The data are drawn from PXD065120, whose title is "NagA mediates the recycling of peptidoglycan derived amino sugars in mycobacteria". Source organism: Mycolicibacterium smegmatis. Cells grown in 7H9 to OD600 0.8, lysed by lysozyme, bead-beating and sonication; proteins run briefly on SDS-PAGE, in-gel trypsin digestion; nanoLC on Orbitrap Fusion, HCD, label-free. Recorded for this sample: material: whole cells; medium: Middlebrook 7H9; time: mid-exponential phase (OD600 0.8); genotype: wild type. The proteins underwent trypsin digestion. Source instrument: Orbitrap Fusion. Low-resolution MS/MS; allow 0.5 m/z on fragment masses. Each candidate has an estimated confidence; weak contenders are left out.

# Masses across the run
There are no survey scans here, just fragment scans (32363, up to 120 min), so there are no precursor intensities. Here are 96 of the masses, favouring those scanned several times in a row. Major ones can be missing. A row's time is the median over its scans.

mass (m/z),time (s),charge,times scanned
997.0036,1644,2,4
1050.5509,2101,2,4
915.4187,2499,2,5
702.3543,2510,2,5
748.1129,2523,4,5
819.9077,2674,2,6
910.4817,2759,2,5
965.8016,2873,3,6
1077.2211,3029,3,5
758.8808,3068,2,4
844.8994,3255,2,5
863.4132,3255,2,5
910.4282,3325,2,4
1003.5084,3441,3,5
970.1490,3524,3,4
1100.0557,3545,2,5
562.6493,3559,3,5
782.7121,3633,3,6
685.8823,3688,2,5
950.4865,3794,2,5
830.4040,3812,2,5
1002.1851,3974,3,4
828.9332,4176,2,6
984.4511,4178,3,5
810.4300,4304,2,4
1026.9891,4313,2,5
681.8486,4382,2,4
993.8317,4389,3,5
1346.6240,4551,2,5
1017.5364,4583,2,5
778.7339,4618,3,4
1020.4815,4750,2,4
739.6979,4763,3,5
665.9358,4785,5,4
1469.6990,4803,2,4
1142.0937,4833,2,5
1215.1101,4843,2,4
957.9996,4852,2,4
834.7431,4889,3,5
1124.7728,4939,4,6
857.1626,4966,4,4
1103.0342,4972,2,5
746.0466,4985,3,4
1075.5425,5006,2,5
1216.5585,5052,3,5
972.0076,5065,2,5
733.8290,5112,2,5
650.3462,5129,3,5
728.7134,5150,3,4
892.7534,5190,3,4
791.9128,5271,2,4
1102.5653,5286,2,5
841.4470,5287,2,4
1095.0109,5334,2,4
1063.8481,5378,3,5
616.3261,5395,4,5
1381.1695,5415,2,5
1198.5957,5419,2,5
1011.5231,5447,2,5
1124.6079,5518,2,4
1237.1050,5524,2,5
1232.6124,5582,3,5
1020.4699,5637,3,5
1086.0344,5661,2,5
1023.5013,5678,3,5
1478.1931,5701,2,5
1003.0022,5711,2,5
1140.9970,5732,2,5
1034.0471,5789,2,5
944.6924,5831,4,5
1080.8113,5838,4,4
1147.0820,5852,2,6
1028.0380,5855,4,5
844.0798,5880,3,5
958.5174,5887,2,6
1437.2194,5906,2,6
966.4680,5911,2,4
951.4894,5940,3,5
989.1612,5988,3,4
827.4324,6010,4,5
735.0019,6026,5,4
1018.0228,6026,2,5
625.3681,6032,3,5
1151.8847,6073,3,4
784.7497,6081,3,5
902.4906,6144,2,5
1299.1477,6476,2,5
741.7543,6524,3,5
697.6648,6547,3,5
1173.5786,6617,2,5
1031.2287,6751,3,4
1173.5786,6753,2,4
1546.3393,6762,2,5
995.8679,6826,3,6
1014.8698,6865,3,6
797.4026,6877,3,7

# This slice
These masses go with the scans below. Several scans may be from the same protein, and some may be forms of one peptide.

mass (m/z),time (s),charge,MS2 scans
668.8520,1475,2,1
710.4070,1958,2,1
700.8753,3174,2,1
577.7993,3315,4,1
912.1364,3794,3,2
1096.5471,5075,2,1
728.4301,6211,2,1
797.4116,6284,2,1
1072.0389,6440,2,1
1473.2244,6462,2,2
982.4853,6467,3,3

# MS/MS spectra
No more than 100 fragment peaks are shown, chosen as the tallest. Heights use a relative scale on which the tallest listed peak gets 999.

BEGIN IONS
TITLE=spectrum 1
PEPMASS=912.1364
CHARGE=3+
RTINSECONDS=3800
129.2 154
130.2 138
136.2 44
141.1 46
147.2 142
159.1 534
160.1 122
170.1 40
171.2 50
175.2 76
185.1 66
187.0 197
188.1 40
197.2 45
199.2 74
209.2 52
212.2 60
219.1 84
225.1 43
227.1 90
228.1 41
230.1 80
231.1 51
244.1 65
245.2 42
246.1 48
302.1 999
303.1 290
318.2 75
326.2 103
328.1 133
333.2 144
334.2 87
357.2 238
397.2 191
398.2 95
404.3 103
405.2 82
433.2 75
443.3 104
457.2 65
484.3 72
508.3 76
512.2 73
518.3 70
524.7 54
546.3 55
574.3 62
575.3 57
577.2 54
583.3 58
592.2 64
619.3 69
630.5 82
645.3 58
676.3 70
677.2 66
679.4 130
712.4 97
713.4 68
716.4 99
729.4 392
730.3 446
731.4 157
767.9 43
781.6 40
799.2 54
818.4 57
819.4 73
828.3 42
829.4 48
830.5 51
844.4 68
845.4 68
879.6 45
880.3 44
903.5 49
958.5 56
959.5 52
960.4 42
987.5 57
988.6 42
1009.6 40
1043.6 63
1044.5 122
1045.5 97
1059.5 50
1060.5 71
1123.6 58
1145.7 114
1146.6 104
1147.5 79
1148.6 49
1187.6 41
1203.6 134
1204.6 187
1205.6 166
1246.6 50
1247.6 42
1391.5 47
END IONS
Assigned peaks:
136.2	imm Y
175.2	y1
199.2	a2
227.1	b2
246.1	y2
328.1	y3-NH3
508.3	y4
645.3	y5
679.4	b12-H2O++ or y19-H2O+++
716.4	y6
818.4	b7
829.4	y7
987.5	y9
988.6	y9 13C
1044.5	y10
1145.7	y11 or b10
What it could be:
- LLFVHAHPDDETLTTGGTIAHYVAR [90%]

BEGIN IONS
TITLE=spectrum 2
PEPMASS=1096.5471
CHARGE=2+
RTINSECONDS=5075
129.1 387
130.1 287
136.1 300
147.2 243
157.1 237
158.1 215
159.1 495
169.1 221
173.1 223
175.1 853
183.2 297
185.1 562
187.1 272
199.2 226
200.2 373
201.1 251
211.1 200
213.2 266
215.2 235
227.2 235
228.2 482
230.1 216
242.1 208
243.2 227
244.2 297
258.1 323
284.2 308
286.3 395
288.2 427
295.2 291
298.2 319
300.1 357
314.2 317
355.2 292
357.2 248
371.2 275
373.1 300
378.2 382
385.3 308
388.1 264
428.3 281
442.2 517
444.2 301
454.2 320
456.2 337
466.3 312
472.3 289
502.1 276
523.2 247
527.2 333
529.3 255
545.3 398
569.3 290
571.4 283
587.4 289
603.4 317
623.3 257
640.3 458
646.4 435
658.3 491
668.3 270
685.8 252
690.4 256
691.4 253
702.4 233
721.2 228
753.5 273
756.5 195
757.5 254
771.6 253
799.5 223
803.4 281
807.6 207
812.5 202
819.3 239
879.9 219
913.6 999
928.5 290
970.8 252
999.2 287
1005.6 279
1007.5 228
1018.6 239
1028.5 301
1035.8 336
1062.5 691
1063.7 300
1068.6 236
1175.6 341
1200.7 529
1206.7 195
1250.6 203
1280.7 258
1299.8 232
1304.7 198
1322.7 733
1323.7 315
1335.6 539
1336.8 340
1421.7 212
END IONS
Assigned peaks:
129.1	y1-H2O
147.2	y1
157.1	a2
185.1	b2
230.1	y2-H2O
300.1	b3
357.2	b4
466.3	y4
569.3	b6-H2O
587.4	b6
603.4	y5
640.3	b7-H2O
658.3	b7
690.4	y6
753.5	b8-H2O
803.4	y15++
819.3	y7
1062.5	y10
1063.7	y10 13C
1175.6	y11
1304.7	y12-H2O
1322.7	y12
1323.7	y12 13C
1421.7	y13
What it could be:
- IADGETALVFLGGEESHAFTK [99%]

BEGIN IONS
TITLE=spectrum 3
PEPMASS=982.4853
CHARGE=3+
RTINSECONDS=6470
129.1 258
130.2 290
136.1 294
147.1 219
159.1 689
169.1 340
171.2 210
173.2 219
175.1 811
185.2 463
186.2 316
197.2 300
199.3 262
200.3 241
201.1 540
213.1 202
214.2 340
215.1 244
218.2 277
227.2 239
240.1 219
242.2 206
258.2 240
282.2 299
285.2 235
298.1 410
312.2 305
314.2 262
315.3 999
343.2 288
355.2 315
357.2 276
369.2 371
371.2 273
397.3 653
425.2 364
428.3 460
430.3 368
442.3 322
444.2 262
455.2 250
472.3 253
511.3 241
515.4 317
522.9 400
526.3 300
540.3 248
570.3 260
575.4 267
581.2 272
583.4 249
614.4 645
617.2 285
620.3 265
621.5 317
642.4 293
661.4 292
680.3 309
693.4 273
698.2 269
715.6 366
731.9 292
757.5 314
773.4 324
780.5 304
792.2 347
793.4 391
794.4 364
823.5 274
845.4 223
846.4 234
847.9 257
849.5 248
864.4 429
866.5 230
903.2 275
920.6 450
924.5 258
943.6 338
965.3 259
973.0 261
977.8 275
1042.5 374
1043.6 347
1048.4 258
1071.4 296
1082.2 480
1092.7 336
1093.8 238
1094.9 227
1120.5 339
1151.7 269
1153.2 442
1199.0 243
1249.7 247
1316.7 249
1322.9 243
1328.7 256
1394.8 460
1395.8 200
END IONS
Assigned peaks:
129.1	y1-H2O
130.2	y1-NH3
147.1	y1
197.2	b2-NH3
214.2	b2
218.2	y2
285.2	b3
315.3	y3
428.3	y4
472.3	y9++ or b9++
540.3	y5-NH3
642.4	b6
903.2	b17++
1042.5	y10
What it could be:
- VNAEDIPFGFGDDQIDAVVDVTAELPAK [90%]

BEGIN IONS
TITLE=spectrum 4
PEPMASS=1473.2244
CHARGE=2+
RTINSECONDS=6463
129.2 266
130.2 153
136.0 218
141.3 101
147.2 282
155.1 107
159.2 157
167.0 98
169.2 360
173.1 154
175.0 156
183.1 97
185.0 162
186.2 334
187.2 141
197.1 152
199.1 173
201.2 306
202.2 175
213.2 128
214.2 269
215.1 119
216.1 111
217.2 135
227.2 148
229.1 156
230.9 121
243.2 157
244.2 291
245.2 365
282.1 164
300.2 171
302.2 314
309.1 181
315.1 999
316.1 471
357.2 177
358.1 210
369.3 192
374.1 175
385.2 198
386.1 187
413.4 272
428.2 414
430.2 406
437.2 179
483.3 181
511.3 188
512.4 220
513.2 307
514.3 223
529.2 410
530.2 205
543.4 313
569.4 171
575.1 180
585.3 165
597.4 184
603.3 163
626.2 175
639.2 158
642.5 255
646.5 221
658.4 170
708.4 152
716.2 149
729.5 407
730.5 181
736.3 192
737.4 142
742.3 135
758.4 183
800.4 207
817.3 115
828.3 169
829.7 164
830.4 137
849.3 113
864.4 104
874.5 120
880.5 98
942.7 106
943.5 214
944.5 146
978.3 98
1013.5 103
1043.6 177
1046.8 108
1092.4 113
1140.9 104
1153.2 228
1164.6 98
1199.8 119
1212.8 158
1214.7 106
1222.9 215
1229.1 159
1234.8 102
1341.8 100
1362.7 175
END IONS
Same neutral mass as scan 3, at another charge and at about the same time. The peaks in common include scan 3's b2, b6, y1, y3 and y4.
Assigned peaks:
129.2	y1-H2O
147.2	y1
186.2	a2
197.1	b2-NH3
201.2	y2-NH3
214.2	b2
315.1	y3
428.2	y4
511.3	b5-H2O
529.2	b5
642.5	b6
729.5	y7
730.5	y7 13C
943.5	b9 or y9
1212.8	y12
What it could be:
- VNAEDIPFGFGDDQIDAVVDVTAELPAK [90%]

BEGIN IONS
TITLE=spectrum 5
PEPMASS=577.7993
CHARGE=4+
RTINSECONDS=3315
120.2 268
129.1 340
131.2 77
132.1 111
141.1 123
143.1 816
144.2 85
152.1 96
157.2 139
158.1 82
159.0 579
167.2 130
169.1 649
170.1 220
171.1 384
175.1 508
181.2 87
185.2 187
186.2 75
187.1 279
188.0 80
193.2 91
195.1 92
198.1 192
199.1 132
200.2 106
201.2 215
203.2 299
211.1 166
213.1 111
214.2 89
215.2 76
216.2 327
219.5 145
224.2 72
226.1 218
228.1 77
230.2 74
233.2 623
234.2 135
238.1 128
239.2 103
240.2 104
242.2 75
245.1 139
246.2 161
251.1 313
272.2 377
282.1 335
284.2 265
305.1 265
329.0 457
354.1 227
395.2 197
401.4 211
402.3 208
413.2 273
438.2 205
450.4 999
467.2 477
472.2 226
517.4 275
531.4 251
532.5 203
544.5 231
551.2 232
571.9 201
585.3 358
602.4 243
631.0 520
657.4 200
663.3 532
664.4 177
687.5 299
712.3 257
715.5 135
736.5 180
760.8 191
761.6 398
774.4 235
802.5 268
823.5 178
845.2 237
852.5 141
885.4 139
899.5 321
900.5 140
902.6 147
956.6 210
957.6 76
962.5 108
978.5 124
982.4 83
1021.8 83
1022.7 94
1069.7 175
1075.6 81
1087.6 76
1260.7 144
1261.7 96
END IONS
Assigned peaks:
157.2	y1-H2O
159.0	imm W
175.1	y1
272.2	a2
282.1	b2-H2O
472.2	y4
585.3	y5
823.5	y7
1021.8	y9
1022.7	b8
What it could be:
- WIDWNLHGHQVVTHLAPER [75%]

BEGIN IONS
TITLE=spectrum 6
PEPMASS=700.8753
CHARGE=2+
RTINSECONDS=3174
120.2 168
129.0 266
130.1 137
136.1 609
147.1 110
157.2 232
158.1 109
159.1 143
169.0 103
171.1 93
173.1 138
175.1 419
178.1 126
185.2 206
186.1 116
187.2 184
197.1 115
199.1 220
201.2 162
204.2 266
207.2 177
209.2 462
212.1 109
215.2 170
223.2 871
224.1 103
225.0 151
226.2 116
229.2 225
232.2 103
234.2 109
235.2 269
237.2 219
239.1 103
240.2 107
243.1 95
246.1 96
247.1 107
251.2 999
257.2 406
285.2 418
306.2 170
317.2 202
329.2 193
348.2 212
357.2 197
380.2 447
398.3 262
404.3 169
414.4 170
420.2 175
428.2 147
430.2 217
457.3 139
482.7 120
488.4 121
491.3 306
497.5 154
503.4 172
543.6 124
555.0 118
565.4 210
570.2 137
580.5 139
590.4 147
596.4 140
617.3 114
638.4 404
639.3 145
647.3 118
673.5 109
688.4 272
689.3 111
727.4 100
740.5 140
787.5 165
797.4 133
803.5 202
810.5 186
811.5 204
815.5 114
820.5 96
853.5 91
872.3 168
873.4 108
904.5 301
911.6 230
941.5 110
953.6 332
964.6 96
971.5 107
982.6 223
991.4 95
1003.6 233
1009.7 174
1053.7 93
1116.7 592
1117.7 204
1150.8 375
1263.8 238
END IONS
Assigned peaks:
120.2	imm F
136.1	imm Y
157.2	y1-H2O
175.1	y1
215.2	y2-NH3
232.2	y2
257.2	a2
285.2	b2
420.2	a3
430.2	b3-H2O
457.3	y4
740.5	y7
953.6	y10
1116.7	y11
1117.7	y11 13C
1263.8	y12
What it could be:
- HFYGGVLGLPQGR [95%]

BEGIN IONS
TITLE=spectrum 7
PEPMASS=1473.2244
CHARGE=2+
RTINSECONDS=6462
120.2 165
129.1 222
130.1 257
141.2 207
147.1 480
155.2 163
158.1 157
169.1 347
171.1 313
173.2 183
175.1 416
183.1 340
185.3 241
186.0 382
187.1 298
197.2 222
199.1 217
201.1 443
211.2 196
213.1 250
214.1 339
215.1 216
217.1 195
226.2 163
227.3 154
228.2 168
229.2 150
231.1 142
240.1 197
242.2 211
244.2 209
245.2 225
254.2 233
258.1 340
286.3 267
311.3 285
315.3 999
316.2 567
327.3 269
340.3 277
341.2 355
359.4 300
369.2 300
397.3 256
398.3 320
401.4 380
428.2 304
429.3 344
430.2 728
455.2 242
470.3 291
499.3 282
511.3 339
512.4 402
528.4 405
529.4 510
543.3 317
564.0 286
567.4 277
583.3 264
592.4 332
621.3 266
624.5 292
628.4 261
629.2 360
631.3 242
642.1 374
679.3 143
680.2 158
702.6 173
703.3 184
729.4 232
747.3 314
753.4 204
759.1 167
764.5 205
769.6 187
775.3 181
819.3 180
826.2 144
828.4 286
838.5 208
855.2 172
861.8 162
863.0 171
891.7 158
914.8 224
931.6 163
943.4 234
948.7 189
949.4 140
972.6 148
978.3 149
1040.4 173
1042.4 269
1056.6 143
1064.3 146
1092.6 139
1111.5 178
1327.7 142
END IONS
The same precursor as scan 4 and at about the same time. Recurring here: scan 4's b2, b5, b6, y1, y3, y4 and y7.
Assigned peaks:
120.2	imm F
129.1	y1-H2O
130.1	y1-NH3
147.1	y1
186.0	a2
197.2	b2-NH3
214.1	b2
315.3	y3
397.3	b4-NH3
428.2	y4
511.3	b5-H2O
529.4	b5
628.4	y6
642.1	b6
729.4	y7
828.4	y8
943.4	b9 or y9
1042.4	y10
1327.7	y13
What it could be:
- VNAEDIPFGFGDDQIDAVVDVTAELPAK [90%]

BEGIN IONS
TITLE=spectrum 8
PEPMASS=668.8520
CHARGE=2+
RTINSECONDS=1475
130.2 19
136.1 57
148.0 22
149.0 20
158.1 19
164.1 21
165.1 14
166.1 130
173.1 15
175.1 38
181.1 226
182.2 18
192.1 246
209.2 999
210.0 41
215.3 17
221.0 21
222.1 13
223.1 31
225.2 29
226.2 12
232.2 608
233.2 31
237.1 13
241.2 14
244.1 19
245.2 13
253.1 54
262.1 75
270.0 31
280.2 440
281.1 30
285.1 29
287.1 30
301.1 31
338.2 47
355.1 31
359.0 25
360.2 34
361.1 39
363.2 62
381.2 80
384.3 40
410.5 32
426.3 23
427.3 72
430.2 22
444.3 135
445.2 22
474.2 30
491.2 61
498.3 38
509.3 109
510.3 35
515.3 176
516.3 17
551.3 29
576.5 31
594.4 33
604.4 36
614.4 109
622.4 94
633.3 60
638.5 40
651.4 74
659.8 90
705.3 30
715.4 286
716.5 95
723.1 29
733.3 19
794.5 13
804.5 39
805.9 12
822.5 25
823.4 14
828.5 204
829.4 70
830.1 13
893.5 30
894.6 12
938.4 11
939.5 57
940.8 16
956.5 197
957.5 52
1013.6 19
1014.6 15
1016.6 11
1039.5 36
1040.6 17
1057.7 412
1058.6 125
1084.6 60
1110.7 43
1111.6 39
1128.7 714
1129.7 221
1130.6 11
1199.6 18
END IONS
Assigned peaks:
175.1	y1
181.1	a2
209.2	b2
232.2	y2
262.1	b3-H2O
280.2	b3
363.2	b4-H2O
381.2	b4
426.3	y4-H2O
427.3	y4-NH3
444.3	y4
445.2	y4 13C
491.2	b5-H2O
498.3	y5-NH3
509.3	b5
510.3	b5 13C
515.3	y5
516.3	y5 13C
594.4	a6
604.4	b6-H2O
614.4	y6
622.4	b6
659.8	prec-H2O++
705.3	b7-H2O
715.4	y7
716.5	y7 13C
804.5	b8-H2O
822.5	b8
823.4	b8 13C
828.5	y8
829.4	y8 13C
893.5	b9
894.6	b9 13C
939.5	y9-NH3
956.5	y9
957.5	y9 13C
1057.7	y10
1058.6	y10 13C
1110.7	y11-H2O
1128.7	y11
1129.7	y11 13C
What it could be:
- AHATQITVAPDGR [99%]

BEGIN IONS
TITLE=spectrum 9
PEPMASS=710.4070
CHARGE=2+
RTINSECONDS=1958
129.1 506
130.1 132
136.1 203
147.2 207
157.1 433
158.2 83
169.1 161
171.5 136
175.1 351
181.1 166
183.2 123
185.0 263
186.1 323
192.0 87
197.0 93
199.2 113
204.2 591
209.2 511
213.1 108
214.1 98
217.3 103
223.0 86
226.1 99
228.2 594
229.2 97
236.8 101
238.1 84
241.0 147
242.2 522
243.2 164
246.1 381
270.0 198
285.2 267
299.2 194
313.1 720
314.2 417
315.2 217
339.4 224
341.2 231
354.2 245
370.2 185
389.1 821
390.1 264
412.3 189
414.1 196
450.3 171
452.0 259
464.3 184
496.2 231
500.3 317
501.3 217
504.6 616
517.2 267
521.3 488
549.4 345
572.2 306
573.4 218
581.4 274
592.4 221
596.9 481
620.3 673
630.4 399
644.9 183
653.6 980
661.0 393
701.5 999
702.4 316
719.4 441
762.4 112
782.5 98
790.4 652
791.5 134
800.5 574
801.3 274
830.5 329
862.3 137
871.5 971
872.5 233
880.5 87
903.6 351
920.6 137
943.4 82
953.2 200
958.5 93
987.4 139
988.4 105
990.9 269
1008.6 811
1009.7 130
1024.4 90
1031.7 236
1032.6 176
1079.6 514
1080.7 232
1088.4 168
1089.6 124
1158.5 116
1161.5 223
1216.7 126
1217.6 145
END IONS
Assigned peaks:
129.1	a2
147.2	y1
157.1	b2
186.1	y2-H2O
204.2	y2
228.2	b3
341.2	b4
389.1	y4
390.1	y4 13C
412.3	b5
517.2	y5
521.3	a6
549.4	b6
596.9	y12++
620.3	b7
630.4	y6
661.0	y14++
719.4	b8
790.4	b9
791.5	b9 13C
800.5	y8
801.3	y8 13C
871.5	y9
872.5	y9 13C
903.6	b10
1008.6	y10
1009.7	y10 13C
1031.7	b11
1032.6	b11 13C
1079.6	y11
1080.7	y11 13C
1216.7	b13
What it could be:
- VGALAHAVALQGQGK [99%]

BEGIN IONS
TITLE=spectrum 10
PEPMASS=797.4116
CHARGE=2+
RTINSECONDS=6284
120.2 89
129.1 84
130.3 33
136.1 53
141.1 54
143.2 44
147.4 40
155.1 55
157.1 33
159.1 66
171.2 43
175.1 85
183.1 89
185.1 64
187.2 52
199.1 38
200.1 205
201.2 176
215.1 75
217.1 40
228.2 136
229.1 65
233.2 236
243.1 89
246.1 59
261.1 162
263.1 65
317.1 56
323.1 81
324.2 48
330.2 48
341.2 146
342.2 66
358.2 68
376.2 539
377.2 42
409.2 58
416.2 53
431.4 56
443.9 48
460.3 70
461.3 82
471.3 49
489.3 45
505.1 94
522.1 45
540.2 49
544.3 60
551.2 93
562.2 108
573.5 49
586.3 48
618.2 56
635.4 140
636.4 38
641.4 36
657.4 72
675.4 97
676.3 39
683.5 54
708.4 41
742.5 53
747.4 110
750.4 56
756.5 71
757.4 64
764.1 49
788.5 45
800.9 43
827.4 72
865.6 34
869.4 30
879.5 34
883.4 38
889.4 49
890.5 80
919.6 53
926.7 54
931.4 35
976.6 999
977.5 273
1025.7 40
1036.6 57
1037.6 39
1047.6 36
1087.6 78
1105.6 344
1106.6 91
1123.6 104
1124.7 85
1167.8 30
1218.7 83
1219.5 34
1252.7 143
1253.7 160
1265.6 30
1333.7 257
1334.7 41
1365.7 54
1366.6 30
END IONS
Assigned peaks:
120.2	imm F
136.1	imm Y
175.1	y1
228.2	y2-H2O
233.2	a2
243.1	b2-H2O
246.1	y2
261.1	b2
358.2	b3-H2O
376.2	b3
377.2	b3 13C
409.2	y3
461.3	a4
471.3	b4-H2O
489.3	b4
618.2	b5
635.4	y5
636.4	y5 13C
750.4	y6
879.5	y7
931.4	a8
976.6	y8
977.5	y8 13C
1087.6	y9-H2O
1105.6	y9
1106.6	y9 13C
1218.7	y10
1219.5	y10 13C
1333.7	y11
1334.7	y11 13C
What it could be:
- LFDIEPEDLLYAR [99%]

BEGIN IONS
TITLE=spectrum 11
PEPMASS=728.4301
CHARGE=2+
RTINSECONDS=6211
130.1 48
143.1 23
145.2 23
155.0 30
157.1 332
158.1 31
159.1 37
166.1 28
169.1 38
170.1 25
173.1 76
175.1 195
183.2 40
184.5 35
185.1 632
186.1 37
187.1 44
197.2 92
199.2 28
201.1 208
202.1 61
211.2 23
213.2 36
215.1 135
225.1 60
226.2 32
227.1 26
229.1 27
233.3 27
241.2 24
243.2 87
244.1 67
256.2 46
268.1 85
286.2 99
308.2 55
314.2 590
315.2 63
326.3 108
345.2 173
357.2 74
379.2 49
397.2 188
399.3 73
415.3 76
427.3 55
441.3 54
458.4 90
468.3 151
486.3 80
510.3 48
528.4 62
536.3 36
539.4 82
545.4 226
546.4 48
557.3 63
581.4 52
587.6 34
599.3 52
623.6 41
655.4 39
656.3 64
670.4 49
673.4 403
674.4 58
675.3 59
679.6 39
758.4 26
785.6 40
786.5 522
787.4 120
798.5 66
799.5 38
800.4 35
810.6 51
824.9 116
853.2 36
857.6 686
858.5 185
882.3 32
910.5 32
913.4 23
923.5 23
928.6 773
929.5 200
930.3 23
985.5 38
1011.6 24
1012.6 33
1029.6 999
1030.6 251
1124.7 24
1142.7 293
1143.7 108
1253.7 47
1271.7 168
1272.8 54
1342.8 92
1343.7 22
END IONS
Assigned peaks:
157.1	a2 or y1-H2O
175.1	y1
185.1	b2
286.2	a3
314.2	b3
345.2	y3
399.3	a4
427.3	b4
441.3	y4-NH3
458.4	y4
510.3	b5-H2O
545.4	y5
546.4	y5 13C
581.4	b6-H2O
599.3	b6
655.4	y6-H2O
670.4	b7
673.4	y6
674.4	y6 13C
786.5	y7
787.4	y7 13C
857.6	y8
858.5	y8 13C
910.5	y9-H2O
928.6	y9
929.5	y9 13C
1011.6	y10-H2O
1012.6	y10-NH3
1029.6	y10
1030.6	y10 13C
1124.7	y11-H2O
1142.7	y11
1143.7	y11 13C
1271.7	y12
1272.8	y12 13C
1342.8	y13
1343.7	y13 13C
What it could be:
- IAELTAALQSLGLR [99%]

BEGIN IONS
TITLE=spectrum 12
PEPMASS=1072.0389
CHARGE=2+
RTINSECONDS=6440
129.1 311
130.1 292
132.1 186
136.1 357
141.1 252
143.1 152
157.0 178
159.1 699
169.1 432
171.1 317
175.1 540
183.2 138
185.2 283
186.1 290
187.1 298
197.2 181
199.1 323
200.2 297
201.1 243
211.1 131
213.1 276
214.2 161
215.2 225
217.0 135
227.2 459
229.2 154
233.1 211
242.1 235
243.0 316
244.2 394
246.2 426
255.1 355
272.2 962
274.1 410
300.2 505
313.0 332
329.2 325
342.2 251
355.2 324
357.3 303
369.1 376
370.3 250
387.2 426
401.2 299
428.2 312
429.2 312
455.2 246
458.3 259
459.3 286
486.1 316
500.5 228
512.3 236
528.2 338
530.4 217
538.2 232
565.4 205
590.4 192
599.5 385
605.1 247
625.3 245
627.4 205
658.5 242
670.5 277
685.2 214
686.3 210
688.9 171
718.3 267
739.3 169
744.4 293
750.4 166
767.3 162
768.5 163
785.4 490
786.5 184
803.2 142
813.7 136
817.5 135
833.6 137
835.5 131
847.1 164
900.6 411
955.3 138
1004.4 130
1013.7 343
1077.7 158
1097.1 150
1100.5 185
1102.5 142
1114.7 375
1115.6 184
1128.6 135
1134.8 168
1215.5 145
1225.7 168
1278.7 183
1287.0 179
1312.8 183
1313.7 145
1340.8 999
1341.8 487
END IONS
Assigned peaks:
175.1	y1
272.2	a2
300.2	b2
387.2	b3
500.5	y4
599.5	y5
785.4	b6-H2O or y7
900.6	y8
1013.7	y9
1102.5	a9
1114.7	y10
1115.6	y10 13C
1225.7	b10-H2O or y11-H2O
1340.8	y12
1341.8	y12 13C
What it could be:
- WLSWDDPETLDADVVILR [99%]

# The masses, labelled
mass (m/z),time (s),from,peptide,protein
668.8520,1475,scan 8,AHATQITVAPDGR,mshB
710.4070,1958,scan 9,VGALAHAVALQGQGK,O-ureido-D-serine cyclo-ligase (I7G1A1)
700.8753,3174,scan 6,HFYGGVLGLPQGR,Glyoxalase/bleomycin resistance protein/dioxygenase (I7G0X9)
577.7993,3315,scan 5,WIDWNLHGHQVVTHLAPER (uncertain),"Glyoxalase/bleomycin resistance protein/dioxygenase (I7G0X9), if the peptide is right"
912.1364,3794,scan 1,LLFVHAHPDDETLTTGGTIAHYVAR,mshB
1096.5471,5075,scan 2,IADGETALVFLGGEESHAFTK,O-ureido-D-serine cyclo-ligase (I7G1A1)
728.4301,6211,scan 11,IAELTAALQSLGLR,mshB
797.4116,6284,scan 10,LFDIEPEDLLYAR,O-ureido-D-serine cyclo-ligase (I7G1A1)
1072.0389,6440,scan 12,WLSWDDPETLDADVVILR,O-ureido-D-serine cyclo-ligase (I7G1A1)
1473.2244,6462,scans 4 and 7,VNAEDIPFGFGDDQIDAVVDVTAELPAK,mshB
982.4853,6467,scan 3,VNAEDIPFGFGDDQIDAVVDVTAELPAK,mshB

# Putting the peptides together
- Scans 1, 3, 4, 7, 8 and 11: 4 peptides of 1D-myo-inositol 2-acetamido-2-deoxy-alpha-D-glucopyranoside deacetylase (mshB, A0R2I7). These scans cover residues 9-33, 71-84, 201-228 and 234-246 of its 290 residues.
- Scans 2, 9, 10 and 12: 4 peptides of O-ureido-D-serine cyclo-ligase (MSMEI_3028, I7G1A1). These scans cover residues 44-61, 155-169, 180-200 and 247-259 of its 319 residues.